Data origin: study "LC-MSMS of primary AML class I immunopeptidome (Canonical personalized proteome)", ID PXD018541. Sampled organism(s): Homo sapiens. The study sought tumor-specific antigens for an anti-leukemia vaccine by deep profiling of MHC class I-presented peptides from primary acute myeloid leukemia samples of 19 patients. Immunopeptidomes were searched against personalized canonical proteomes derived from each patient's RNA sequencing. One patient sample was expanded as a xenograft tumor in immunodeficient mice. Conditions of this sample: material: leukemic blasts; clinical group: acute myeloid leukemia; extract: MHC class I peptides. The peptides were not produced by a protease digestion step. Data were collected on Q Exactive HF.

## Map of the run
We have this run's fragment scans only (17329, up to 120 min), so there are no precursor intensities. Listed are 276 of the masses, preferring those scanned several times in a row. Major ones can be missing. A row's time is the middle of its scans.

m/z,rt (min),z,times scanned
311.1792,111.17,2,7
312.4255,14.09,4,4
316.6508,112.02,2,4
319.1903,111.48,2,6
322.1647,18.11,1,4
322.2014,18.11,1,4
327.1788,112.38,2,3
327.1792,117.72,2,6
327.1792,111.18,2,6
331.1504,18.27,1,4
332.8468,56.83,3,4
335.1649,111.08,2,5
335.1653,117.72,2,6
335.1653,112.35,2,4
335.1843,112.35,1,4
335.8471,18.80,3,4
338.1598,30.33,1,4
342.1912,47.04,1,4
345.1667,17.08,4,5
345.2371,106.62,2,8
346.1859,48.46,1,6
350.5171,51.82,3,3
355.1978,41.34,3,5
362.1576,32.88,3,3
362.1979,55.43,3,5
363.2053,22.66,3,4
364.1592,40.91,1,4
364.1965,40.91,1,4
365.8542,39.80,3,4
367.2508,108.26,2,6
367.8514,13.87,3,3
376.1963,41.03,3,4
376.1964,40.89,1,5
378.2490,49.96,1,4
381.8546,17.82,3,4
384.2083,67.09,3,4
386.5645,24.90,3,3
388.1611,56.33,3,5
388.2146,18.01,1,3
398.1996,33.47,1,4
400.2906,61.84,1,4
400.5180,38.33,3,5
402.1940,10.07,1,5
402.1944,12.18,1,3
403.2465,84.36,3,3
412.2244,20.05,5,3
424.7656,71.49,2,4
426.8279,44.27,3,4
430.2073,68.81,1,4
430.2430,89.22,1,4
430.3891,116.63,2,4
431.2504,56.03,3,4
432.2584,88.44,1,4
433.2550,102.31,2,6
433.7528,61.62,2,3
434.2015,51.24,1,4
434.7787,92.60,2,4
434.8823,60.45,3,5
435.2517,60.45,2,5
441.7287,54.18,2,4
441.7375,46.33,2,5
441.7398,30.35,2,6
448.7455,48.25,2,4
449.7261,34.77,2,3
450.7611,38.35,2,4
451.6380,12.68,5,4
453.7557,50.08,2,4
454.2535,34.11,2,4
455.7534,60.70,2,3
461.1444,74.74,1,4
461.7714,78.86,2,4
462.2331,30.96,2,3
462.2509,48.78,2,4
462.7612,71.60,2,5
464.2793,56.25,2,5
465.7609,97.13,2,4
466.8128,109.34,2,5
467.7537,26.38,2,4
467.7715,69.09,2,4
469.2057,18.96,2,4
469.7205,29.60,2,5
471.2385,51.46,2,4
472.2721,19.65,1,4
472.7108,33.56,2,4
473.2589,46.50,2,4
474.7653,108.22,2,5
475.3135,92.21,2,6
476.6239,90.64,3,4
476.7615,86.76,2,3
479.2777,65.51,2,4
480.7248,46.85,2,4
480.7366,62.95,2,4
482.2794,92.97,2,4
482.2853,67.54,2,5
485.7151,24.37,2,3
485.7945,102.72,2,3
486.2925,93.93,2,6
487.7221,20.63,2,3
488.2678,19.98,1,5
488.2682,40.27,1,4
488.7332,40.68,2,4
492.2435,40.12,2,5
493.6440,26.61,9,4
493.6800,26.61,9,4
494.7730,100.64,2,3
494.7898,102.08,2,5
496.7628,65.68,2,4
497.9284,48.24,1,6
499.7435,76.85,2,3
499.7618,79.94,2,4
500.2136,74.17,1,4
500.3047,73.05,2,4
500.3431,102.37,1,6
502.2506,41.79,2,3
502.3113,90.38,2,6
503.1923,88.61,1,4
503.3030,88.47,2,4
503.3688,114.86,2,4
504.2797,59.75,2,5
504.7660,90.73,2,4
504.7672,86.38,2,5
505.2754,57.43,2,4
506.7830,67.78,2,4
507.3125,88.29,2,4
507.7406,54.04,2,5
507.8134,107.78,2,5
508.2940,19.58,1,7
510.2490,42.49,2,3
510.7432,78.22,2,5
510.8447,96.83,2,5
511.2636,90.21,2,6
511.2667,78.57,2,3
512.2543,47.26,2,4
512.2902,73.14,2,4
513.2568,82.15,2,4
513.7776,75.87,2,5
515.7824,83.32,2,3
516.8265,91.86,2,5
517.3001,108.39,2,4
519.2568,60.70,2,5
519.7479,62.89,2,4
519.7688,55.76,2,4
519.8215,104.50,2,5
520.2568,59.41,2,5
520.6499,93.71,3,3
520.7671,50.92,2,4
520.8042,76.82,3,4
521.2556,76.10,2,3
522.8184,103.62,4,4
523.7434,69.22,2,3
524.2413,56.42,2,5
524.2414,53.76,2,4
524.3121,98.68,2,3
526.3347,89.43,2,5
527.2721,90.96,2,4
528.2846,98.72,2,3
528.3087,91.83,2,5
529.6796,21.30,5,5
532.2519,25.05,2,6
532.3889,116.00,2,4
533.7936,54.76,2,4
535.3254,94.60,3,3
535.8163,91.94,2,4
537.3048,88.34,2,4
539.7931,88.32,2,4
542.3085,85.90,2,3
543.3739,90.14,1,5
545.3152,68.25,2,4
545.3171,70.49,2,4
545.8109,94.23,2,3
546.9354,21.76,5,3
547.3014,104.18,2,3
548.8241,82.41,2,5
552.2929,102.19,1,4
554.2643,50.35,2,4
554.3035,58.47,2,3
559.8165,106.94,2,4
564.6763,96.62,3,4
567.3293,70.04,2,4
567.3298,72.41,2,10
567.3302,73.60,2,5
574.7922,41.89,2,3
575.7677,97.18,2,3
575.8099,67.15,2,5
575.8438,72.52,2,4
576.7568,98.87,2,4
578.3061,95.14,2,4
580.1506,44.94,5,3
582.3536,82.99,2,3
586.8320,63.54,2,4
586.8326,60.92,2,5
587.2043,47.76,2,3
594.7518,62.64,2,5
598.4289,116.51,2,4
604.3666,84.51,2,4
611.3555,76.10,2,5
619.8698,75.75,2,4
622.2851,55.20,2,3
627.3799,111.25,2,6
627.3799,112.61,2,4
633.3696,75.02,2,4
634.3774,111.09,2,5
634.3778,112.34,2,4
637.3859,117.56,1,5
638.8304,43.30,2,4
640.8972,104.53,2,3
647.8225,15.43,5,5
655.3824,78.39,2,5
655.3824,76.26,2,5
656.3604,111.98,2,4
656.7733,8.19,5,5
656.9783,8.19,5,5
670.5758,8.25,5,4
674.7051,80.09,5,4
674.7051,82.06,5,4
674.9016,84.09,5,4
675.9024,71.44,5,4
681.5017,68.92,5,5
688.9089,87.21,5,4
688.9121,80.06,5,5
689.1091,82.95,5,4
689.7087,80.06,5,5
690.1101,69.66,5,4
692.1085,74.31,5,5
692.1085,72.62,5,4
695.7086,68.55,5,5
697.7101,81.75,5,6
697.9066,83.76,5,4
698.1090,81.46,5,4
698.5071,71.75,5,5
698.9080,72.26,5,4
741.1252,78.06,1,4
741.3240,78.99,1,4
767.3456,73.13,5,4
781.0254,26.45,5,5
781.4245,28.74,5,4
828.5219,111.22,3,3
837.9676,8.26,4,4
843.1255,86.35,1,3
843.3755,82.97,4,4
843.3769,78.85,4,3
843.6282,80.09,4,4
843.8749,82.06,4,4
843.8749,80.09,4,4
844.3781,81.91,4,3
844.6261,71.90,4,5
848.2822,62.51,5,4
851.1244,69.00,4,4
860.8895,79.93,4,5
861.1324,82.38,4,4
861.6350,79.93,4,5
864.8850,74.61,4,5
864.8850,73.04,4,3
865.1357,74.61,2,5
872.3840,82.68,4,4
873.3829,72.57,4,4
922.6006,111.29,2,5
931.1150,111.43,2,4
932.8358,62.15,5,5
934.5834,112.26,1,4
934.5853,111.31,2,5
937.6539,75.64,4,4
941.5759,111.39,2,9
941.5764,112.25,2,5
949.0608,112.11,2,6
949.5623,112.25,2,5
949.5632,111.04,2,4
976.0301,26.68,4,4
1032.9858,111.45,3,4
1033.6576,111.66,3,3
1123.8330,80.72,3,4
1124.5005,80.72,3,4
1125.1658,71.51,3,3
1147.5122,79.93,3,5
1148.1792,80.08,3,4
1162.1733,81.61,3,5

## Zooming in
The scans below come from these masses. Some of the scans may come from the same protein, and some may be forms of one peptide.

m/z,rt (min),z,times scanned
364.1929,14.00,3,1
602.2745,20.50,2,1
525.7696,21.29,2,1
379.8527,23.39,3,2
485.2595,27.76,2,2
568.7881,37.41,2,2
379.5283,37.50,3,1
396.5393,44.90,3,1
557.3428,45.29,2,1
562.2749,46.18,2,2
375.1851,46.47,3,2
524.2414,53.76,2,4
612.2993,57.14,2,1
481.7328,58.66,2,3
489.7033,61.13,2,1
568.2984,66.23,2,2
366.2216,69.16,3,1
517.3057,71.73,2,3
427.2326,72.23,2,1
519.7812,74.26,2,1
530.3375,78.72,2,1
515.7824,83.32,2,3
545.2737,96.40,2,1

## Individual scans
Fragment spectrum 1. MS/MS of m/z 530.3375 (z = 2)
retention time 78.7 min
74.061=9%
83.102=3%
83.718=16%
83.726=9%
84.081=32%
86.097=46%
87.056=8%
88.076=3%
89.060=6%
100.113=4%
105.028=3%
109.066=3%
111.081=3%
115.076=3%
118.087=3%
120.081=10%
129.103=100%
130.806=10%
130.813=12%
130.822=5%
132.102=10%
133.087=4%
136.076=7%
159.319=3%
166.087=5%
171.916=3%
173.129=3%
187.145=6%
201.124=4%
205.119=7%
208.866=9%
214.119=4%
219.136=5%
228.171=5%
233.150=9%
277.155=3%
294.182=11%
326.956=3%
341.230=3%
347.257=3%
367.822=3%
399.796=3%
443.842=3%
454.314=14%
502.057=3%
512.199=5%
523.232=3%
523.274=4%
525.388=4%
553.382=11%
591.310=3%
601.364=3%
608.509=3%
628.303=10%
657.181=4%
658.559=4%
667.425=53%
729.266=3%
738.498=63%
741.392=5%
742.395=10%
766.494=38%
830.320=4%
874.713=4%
Ranking:
* RALLVNVKF (confidence 99%)
Labelled peaks:
166.087 y1+
294.182 y2+
341.230 b3+
454.314 b4+
553.382 b5+
667.425 b6+
766.494 b7+
277.155 y2-NH3+
525.388 a5+
738.498 a7+
84.081 K-NH3 immonium
86.097 L/I immonium
87.056 N immonium
120.081 F immonium

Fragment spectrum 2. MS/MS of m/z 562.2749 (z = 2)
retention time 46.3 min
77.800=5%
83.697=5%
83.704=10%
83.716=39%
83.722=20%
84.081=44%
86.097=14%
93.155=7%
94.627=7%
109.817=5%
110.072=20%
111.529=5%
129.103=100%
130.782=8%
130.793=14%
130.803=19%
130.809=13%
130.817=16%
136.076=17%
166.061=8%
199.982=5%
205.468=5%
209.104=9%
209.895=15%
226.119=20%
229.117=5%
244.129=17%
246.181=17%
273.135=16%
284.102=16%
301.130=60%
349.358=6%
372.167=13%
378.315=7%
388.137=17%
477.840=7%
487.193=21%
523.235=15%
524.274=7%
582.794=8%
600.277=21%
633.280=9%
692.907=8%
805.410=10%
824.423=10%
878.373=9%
Ranking:
* YHADIYDKV (confidence 99%)
Labelled peaks:
246.181 y2+
524.274 y4+
301.130 b2+
372.167 b3+
487.193 b4+
600.277 b5+
878.373 b7+
805.410 y7-H2O+
273.135 a2+
84.081 K-NH3 immonium
86.097 L/I immonium
110.072 H immonium
136.076 Y immonium

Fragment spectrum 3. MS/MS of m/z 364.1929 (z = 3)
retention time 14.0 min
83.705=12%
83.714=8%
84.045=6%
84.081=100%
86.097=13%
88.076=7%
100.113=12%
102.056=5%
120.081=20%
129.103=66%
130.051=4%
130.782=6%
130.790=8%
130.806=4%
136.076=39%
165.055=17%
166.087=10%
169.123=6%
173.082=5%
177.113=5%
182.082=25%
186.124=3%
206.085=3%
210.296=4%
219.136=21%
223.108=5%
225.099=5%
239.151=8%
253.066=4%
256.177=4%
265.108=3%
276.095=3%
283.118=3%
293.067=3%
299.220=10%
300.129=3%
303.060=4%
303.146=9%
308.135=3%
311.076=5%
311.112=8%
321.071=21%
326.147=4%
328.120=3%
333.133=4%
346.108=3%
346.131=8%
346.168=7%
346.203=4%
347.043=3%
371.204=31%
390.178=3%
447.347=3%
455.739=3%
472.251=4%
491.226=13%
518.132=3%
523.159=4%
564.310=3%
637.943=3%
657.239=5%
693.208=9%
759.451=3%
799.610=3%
Ranking:
* VRDTKTSHF (confidence 99%)
Labelled peaks:
166.087 y1+
303.146 y2+
390.178 y3+
491.226 y4+
256.177 b2+
371.204 b3+
472.251 b4+
239.151 b2-NH3+
84.081 K-NH3 immonium
120.081 F immonium

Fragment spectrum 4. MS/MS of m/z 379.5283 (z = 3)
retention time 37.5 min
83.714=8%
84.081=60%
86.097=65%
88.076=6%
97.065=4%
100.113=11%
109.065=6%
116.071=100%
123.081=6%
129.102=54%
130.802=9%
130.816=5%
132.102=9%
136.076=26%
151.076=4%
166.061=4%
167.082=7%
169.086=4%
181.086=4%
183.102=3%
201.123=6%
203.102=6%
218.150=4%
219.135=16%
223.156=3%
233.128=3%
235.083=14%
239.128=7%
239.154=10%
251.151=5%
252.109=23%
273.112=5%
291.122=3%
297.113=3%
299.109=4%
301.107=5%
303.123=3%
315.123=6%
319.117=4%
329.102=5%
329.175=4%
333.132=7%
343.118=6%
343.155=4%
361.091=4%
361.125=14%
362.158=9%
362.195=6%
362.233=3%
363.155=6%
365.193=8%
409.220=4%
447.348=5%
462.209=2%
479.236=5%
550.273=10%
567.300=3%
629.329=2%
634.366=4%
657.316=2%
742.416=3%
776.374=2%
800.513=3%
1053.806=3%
Ranking:
* NHINAKDDLP (confidence 99%)
Labelled peaks:
116.071 y1+
252.109 b2+
365.193 b3+
183.102 b3++
479.236 b4+
550.273 b5+
235.083 b2-NH3+
462.209 b4-NH3+
776.374 b7-NH3+
84.081 K-NH3 immonium
86.097 L/I immonium

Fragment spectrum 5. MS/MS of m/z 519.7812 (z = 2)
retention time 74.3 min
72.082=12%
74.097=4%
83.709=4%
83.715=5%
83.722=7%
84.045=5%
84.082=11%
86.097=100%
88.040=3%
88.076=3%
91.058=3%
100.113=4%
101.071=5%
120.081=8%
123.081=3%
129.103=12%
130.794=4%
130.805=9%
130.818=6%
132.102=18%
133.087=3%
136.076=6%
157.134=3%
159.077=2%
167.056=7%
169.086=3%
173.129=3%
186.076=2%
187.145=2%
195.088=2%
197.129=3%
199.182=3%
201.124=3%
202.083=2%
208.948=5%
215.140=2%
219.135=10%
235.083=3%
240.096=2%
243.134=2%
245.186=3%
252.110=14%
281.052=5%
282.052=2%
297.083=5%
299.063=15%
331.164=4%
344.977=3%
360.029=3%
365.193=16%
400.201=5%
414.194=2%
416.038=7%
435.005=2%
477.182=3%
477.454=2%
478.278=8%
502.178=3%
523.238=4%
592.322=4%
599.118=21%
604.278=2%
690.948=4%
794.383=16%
Ranking:
* NHILNSDLL (confidence 99%)
Labelled peaks:
132.102 y1+
245.186 y2+
252.110 b2+
365.193 b3+
478.278 b4+
592.322 b5+
794.383 b7+
235.083 b2-NH3+
202.083 int. NS
86.097 L/I immonium
88.040 D immonium

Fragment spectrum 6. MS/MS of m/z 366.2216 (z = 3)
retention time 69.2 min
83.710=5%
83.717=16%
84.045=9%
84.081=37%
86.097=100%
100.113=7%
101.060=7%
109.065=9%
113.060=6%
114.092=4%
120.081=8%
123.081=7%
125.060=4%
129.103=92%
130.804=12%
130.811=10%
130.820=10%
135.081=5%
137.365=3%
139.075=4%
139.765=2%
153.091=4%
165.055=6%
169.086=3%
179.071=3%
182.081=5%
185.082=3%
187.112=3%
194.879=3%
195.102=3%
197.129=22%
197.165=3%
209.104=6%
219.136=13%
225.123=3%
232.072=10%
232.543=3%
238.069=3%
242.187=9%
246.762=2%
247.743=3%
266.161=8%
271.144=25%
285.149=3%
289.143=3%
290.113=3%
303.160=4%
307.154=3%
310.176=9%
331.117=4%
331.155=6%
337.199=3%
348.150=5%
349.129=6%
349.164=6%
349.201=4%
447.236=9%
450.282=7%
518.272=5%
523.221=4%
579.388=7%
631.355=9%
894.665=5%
Ranking:
* (pyro)-QLLKLAHKY (confidence 99%)
Labelled peaks:
182.081 y1+
310.176 y2+
447.236 y3+
518.272 y4+
631.355 y5+
225.123 b2+
579.388 b5+
84.045 a1+
197.129 a2+
337.199 int. AHK
450.282 int. KLAH
84.081 K-NH3 immonium
86.097 L/I immonium

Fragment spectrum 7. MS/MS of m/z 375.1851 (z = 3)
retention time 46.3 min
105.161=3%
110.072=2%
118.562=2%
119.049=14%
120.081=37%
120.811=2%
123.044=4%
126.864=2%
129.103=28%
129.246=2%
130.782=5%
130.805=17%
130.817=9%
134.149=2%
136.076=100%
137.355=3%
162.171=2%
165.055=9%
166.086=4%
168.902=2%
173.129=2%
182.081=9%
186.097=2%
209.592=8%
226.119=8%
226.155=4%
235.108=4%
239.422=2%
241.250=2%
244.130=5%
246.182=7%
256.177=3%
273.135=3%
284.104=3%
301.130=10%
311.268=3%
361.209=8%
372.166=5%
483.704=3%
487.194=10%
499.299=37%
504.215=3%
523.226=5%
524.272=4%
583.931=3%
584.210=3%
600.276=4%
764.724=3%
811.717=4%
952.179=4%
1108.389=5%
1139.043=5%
Same neutral mass as scan 2, at another charge and at about the same time. Recurring here: that scan's b2+, b3+, b4+, b5+, y2+ and y4+.
Ranking:
* YHADIYDKV (confidence 99%)
Labelled peaks:
246.182 y2+
361.209 y3+
524.272 y4+
301.130 b2+
372.166 b3+
487.194 b4+
600.276 b5+
273.135 a2+
110.072 H immonium
136.076 Y immonium

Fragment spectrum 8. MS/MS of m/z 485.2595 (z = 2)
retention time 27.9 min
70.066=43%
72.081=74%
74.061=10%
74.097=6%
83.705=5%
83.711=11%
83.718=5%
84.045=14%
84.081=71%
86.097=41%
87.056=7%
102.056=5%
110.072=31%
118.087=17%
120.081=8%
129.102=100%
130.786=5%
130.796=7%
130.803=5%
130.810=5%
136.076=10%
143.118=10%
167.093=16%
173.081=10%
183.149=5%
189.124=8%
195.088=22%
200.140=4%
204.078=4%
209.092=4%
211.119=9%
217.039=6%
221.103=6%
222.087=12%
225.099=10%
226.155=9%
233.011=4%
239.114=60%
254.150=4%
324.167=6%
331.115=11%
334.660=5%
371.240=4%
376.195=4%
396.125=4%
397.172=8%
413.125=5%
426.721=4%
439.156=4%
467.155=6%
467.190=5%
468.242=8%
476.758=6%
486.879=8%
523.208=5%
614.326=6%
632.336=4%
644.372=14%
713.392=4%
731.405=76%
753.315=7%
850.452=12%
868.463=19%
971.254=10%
Ranking:
* THSGREIAV (confidence 99%)
Labelled peaks:
118.087 y1+
189.124 y2+
644.372 y6+
731.405 y7+
868.463 y8+
239.114 b2+
334.660 b6++
426.721 b8++
713.392 y7-H2O+
850.452 y8-H2O+
221.103 b2-H2O+
74.061 a1+
211.119 a2+
225.099 int. HS
72.081 V immonium
84.045 E-H2O immonium
86.097 L/I immonium
102.056 E immonium
110.072 H immonium

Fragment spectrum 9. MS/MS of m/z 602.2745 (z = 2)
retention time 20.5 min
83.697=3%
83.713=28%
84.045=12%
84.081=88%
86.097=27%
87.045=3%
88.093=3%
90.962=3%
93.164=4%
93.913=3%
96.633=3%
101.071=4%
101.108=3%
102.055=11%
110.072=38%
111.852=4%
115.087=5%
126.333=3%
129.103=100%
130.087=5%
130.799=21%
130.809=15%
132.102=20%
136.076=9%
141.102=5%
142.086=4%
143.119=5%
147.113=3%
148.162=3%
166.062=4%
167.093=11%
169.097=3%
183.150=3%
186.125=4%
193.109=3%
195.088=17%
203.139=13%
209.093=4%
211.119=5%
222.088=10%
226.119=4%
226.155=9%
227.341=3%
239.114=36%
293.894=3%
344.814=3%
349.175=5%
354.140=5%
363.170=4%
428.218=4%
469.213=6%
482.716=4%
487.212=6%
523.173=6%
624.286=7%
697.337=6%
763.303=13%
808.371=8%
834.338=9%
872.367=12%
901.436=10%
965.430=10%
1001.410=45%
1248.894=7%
Ranking:
* THDRNTM(ox)EAL (confidence 99%)
Labelled peaks:
132.102 y1+
203.139 y2+
965.430 y8+
239.114 b2+
354.140 b3+
624.286 b5+
363.170 b6++
872.367 b7+
1001.410 b8+
901.436 y8-CH4SO+
808.371 b7-CH4SO+
211.119 a2+
84.045 E-H2O immonium
86.097 L/I immonium
102.055 E immonium
110.072 H immonium

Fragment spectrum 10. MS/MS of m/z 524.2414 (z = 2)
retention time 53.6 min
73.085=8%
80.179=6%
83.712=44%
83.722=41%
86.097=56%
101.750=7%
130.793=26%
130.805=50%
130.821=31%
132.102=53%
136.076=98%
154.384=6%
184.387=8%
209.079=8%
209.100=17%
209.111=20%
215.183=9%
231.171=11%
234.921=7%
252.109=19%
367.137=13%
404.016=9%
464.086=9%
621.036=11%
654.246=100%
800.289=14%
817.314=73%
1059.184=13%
Ranking:
* NHDTGEYVL (confidence 99%)
Labelled peaks:
132.102 y1+
231.171 y2+
252.109 b2+
367.137 b3+
654.246 b6+
817.314 b7+
800.289 b7-NH3+
86.097 L/I immonium
136.076 Y immonium

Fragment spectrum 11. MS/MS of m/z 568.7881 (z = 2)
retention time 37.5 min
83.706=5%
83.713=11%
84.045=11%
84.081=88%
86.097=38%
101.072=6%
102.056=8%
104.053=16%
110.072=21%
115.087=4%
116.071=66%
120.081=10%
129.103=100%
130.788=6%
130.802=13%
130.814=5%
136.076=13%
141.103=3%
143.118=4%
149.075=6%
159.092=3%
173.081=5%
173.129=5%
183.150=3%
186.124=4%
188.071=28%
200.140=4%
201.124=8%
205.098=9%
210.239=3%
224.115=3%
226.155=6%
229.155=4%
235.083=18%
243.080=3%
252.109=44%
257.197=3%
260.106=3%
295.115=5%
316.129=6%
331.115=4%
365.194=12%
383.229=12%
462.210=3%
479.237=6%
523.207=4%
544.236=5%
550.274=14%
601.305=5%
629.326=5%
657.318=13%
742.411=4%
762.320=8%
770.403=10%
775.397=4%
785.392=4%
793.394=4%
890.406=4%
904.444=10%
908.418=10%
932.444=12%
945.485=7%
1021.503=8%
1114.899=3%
The same neutral mass as scan 4, in a different charge state and at about the same time. The peaks in common include scan 4's b2+, b3+, b4+, b5+ and y1+.
Ranking:
* NHINAKDDLP (confidence 99%)
Labelled peaks:
116.071 y1+
229.155 y2+
252.109 b2+
365.194 b3+
479.237 b4+
550.274 b5+
793.394 b7+
908.418 b8+
1021.503 b9+
235.083 b2-NH3+
462.210 b4-NH3+
890.406 b8-H2O+
224.115 a2+
84.081 K-NH3 immonium
86.097 L/I immonium
110.072 H immonium

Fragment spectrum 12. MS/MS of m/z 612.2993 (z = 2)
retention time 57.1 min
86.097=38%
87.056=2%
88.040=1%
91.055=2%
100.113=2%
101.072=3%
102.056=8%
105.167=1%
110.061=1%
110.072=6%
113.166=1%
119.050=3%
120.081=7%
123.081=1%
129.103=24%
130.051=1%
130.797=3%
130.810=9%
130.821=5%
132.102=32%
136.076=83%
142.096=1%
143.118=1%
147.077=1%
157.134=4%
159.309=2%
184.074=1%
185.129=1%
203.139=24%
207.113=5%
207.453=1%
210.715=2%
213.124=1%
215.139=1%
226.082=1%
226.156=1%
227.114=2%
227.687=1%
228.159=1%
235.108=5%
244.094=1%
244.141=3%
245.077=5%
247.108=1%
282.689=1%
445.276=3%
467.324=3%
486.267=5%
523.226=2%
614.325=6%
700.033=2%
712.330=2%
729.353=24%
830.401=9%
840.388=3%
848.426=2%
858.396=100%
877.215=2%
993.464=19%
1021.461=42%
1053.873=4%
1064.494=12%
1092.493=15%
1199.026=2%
Ranking:
* SRLEQDEYAL (confidence 99%)
Labelled peaks:
132.102 y1+
203.139 y2+
244.141 b2+
486.267 b4+
614.325 b5+
729.353 b6+
858.396 b7+
1021.461 b8+
1092.493 b9+
185.129 y2-H2O+
227.114 b2-NH3+
712.330 b6-NH3+
840.388 b7-H2O+
830.401 a7+
993.464 a8+
1064.494 a9+
207.113 int. YA-CO
235.108 int. YA
244.094 int. QD
245.077 int. DE
86.097 L/I immonium
88.040 D immonium
101.072 Q immonium
102.056 E immonium
136.076 Y immonium

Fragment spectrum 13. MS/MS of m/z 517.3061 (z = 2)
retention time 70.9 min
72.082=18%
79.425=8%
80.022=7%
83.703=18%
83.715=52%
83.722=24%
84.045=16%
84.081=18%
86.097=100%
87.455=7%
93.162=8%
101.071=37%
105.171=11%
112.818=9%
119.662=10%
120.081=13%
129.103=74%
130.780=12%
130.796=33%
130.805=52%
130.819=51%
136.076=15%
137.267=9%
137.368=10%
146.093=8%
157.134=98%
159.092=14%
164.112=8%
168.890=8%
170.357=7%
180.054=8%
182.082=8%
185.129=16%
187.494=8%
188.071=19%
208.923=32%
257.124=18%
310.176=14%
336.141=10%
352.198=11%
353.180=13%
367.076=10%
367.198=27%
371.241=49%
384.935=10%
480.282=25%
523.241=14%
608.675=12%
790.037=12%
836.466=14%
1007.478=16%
Ranking:
* AIQQILGKY (confidence 80%)
Labelled peaks:
182.082 y1+
310.176 y2+
367.198 y3+
480.282 y4+
185.129 b2+
157.134 a2+
84.045 Q-NH3 immonium
84.081 K-NH3 immonium
86.097 L/I immonium
101.071 Q immonium
136.076 Y immonium

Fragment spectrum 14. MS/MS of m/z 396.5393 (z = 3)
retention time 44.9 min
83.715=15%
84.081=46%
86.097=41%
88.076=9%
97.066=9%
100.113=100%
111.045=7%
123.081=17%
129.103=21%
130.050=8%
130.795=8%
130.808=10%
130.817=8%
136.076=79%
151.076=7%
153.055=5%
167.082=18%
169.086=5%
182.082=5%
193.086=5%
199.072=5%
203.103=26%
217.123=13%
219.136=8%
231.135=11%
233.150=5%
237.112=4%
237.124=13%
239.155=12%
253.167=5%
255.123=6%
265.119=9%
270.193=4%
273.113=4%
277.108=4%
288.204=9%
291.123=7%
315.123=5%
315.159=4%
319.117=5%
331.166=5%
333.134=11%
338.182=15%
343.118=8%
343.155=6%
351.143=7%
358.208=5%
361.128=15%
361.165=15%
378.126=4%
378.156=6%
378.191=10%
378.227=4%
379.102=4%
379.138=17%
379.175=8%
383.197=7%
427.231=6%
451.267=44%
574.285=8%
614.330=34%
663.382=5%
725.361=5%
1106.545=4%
Ranking:
* KQTSEYLRY (confidence 99%)
Labelled peaks:
182.082 y1+
338.182 y2+
451.267 y3+
614.330 y4+
358.208 b3+
574.285 b5+
725.361 y5-H2O+
427.231 b4-H2O+
84.081 K-NH3 immonium
86.097 L/I immonium
136.076 Y immonium

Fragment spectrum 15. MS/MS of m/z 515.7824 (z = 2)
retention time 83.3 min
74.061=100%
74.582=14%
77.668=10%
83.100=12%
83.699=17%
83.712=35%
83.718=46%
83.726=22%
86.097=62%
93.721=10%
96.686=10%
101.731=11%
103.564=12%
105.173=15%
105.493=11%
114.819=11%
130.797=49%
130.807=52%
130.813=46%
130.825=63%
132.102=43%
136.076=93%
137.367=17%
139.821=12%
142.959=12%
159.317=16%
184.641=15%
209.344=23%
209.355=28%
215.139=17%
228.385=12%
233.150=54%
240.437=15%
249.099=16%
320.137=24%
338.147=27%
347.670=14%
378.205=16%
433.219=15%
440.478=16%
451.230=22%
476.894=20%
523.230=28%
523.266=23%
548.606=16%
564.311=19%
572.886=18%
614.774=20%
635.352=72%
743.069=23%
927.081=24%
Ranking:
* EHALLAYTL (confidence 99%)
Labelled peaks:
132.102 y1+
233.150 y2+
338.147 b3+
451.230 b4+
564.311 b5+
635.352 b6+
215.139 y2-H2O+
378.205 y3-H2O+
249.099 b2-H2O+
320.137 b3-H2O+
433.219 b4-H2O+
74.061 T immonium
86.097 L/I immonium
136.076 Y immonium

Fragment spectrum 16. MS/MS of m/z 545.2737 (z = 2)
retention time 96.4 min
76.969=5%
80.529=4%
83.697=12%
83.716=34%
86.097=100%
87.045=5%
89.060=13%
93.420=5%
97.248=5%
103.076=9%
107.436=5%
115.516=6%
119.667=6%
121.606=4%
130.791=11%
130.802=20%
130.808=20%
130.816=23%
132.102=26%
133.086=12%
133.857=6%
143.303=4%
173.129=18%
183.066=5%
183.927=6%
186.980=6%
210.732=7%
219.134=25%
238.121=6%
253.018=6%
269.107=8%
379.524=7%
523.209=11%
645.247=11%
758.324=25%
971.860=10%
Ranking:
* MHDFNLISI (confidence 99%)
Labelled peaks:
132.102 y1+
219.134 y2+
269.107 b2+
645.247 b5+
758.324 b6+
86.097 L/I immonium

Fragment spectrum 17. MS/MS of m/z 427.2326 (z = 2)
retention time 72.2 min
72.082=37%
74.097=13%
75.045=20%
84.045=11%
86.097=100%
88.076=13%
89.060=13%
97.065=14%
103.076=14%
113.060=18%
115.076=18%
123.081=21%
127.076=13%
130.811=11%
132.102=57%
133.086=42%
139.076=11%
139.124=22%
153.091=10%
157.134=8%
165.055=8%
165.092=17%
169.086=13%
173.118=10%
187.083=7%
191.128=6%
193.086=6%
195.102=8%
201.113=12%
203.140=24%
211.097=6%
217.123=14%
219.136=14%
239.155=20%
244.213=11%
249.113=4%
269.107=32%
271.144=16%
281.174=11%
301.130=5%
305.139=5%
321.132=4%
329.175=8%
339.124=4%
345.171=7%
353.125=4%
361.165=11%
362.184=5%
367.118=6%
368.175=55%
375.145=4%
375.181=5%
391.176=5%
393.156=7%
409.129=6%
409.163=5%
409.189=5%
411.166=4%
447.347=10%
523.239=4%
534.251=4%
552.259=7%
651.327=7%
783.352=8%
Ranking:
* MHVPSVAL (confidence 98%)
Labelled peaks:
132.102 y1+
203.140 y2+
269.107 b2+
368.175 b3+
552.259 b5+
651.327 b6+
534.251 b5-H2O+
72.082 V immonium
86.097 L/I immonium

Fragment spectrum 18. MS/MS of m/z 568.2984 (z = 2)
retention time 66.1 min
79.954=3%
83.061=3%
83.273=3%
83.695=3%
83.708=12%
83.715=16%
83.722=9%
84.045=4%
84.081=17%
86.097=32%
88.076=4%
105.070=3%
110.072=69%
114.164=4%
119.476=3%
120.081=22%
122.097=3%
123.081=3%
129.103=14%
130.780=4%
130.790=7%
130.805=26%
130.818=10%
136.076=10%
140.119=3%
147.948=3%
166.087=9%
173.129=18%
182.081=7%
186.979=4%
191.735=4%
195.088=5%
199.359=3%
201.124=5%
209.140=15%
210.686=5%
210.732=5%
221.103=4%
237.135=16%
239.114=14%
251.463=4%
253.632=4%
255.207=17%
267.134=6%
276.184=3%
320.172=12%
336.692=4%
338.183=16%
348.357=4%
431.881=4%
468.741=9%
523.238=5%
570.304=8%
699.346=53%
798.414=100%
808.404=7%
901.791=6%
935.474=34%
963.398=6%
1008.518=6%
Ranking:
* VTHVERFTF (confidence 99%)
Labelled peaks:
166.087 y1+
267.134 y2+
570.304 y4+
699.346 y5+
798.414 y6+
935.474 y7+
201.124 b2+
338.183 b3+
320.172 b3-H2O+
173.129 a2+
209.140 int. HV-CO
221.103 int. TH-H2O
237.135 int. HV
239.114 int. TH
84.045 E-H2O immonium
110.072 H immonium
120.081 F immonium

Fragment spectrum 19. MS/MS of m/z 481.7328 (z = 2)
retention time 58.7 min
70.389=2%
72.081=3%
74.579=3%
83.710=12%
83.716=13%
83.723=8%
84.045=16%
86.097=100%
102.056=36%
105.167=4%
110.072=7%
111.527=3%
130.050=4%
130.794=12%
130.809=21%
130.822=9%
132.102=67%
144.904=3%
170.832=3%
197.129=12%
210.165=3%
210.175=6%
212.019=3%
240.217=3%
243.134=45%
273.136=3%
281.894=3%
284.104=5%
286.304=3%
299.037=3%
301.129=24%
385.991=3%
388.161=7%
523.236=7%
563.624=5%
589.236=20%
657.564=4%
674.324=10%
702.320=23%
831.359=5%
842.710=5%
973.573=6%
Ranking:
* YHSSGGLEL (confidence 99%)
Labelled peaks:
132.102 y1+
301.129 b2+
388.161 b3+
589.236 b6+
702.320 b7+
831.359 b8+
243.134 y2-H2O+
273.136 a2+
674.324 a7+
84.045 E-H2O immonium
86.097 L/I immonium
102.056 E immonium
110.072 H immonium

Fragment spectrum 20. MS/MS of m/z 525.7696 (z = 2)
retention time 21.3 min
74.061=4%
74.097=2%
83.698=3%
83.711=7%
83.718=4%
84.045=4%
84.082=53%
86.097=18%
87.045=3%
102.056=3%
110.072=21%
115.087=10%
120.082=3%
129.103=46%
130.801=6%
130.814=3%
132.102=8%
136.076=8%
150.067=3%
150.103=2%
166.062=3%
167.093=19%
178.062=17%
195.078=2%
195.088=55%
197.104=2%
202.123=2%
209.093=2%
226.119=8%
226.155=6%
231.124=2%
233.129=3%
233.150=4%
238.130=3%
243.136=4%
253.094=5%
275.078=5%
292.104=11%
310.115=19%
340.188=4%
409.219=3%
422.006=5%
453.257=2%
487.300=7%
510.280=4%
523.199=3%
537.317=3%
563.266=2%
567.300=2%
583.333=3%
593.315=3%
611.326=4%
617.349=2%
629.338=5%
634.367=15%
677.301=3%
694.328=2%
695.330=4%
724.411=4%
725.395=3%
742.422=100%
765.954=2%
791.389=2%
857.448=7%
Ranking:
* KHEANNPQL (confidence 90%)
Labelled peaks:
132.102 y1+
694.328 b6+
791.389 b7+
243.136 y2-NH3+
340.188 y3-NH3+
563.266 b5-NH3+
677.301 b6-NH3+
84.045 E-H2O immonium
84.082 K-NH3 immonium
86.097 L/I immonium
102.056 E immonium
110.072 H immonium

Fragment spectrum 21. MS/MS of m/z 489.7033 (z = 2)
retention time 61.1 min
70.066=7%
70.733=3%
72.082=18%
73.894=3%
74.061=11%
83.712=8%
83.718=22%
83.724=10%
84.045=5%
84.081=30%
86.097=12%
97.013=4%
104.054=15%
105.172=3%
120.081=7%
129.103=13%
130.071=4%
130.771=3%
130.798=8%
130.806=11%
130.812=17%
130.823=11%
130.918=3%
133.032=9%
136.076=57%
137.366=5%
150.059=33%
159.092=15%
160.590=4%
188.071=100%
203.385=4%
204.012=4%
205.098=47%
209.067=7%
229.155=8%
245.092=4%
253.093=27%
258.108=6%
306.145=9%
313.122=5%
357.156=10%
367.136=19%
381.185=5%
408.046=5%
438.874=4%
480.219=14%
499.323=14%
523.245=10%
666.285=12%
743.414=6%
Ranking:
* DHNIADYM (confidence 99%)
Labelled peaks:
150.059 y1+
313.122 y2+
253.093 b2+
367.136 b3+
480.219 b4+
666.285 b6+
86.097 L/I immonium
104.054 M immonium
136.076 Y immonium

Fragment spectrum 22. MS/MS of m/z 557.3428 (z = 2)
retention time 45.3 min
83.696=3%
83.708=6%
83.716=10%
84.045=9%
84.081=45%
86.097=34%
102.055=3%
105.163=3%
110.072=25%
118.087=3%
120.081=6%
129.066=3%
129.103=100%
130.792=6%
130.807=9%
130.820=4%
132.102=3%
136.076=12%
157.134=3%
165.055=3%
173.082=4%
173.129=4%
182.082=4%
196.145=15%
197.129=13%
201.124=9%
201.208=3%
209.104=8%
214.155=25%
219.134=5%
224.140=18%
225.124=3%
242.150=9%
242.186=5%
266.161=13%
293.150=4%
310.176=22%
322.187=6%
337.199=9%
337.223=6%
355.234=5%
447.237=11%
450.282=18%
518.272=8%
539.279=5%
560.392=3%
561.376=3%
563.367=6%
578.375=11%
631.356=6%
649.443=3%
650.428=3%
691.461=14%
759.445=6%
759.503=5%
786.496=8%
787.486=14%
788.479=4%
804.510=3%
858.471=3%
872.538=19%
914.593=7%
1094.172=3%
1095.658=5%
Relative to scan 6, this peptide measures about 17.03 Da heavier. The peaks in common include scan 6's y1+, y2+, y3+, y4+ and y5+. Moved by the same mass: scan 6's b2+ to 242.150.
Ranking:
* QLLKLAHKY (confidence 99%)
Labelled peaks:
182.082 y1+
310.176 y2+
447.237 y3+
518.272 y4+
631.356 y5+
759.445 y6+
872.538 y7+
242.150 b2+
355.234 b3+
804.510 b7+
293.150 y2-NH3+
224.140 b2-H2O+
225.124 b2-NH3+
337.223 b3-H2O+
649.443 b6-H2O+
650.428 b6-NH3+
786.496 b7-H2O+
787.486 b7-NH3+
914.593 b8-H2O+
214.155 a2+
322.187 int. LAH
337.199 int. AHK
450.282 int. KLAH
84.045 Q-NH3 immonium
84.081 K-NH3 immonium
86.097 L/I immonium
110.072 H immonium
136.076 Y immonium

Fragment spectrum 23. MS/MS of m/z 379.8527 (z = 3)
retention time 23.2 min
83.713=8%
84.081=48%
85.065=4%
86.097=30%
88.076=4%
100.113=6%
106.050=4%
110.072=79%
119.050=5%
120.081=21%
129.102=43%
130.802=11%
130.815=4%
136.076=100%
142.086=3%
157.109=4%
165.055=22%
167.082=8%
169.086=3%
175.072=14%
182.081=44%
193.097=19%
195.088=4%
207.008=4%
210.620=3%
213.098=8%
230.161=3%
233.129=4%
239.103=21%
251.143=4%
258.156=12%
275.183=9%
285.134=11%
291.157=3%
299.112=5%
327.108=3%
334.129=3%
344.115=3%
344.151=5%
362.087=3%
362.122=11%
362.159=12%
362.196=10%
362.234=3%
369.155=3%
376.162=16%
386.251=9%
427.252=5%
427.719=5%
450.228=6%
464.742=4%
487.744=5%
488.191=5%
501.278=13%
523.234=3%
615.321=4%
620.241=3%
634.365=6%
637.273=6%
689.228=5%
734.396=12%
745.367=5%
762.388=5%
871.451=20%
Ranking:
* RTKDNFHGY (confidence 99%)
Labelled peaks:
182.081 y1+
239.103 y2+
376.162 y3+
523.234 y4+
637.273 y5+
258.156 b2+
386.251 b3+
501.278 b4+
251.143 b4++
615.321 b5+
762.388 b6+
450.228 b7++
620.241 y5-NH3+
745.367 b6-NH3+
230.161 a2+
734.396 a6+
195.088 int. HG
285.134 int. FH
84.081 K-NH3 immonium
110.072 H immonium
120.081 F immonium
136.076 Y immonium

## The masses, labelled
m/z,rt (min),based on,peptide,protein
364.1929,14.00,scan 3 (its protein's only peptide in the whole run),VRDTKTSHF,DNAJC11 (rests on one peptide)
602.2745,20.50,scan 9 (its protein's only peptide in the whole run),THDRNTM(ox)EAL,TK1 (rests on one peptide)
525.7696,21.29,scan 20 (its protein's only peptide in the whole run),KHEANNPQL,STIP1 (rests on one peptide)
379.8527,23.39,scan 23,RTKDNFHGY,SPTY2D1
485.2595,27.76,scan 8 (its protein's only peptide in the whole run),THSGREIAV,DYNC1I2 (rests on one peptide)
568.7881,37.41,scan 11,NHINAKDDLP,SKIC3
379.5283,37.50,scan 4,NHINAKDDLP,SKIC3
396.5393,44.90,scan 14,KQTSEYLRY,TXNIP
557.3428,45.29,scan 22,QLLKLAHKY,RPL7A
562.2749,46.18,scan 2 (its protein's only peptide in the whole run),YHADIYDKV,PHPT1 (rests on one peptide)
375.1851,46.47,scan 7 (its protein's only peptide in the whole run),YHADIYDKV,PHPT1 (rests on one peptide)
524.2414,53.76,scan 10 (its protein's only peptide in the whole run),NHDTGEYVL,EAF1 (rests on one peptide)
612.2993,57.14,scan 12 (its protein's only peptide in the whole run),SRLEQDEYAL,HADHB (rests on one peptide)
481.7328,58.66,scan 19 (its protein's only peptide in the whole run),YHSSGGLEL,AKAP9 (rests on one peptide)
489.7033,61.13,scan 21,DHNIADYM,PRPF8
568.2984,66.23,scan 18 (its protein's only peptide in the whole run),VTHVERFTF,SIPA1 (rests on one peptide)
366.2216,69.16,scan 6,(pyro)-QLLKLAHKY,RPL7A
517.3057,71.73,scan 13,AIQQILGKY (uncertain),"SKIC3, if the peptide is right"
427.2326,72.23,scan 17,MHVPSVAL,PIK3CD
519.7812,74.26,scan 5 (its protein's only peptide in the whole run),NHILNSDLL,ZNF623 (rests on one peptide)
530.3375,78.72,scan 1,RALLVNVKF,PIK3CD
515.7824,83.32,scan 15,EHALLAYTL,EEF1A1 (or a close relative)
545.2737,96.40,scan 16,MHDFNLISI,SUZ12

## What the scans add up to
- Scans 1 and 17: 2 peptides of Phosphatidylinositol 4,5-bisphosphate 3-kinase catalytic subunit delta isoform (PIK3CD, O00329). These scans cover residues 188-196 and 655-662 of its 1044 residues.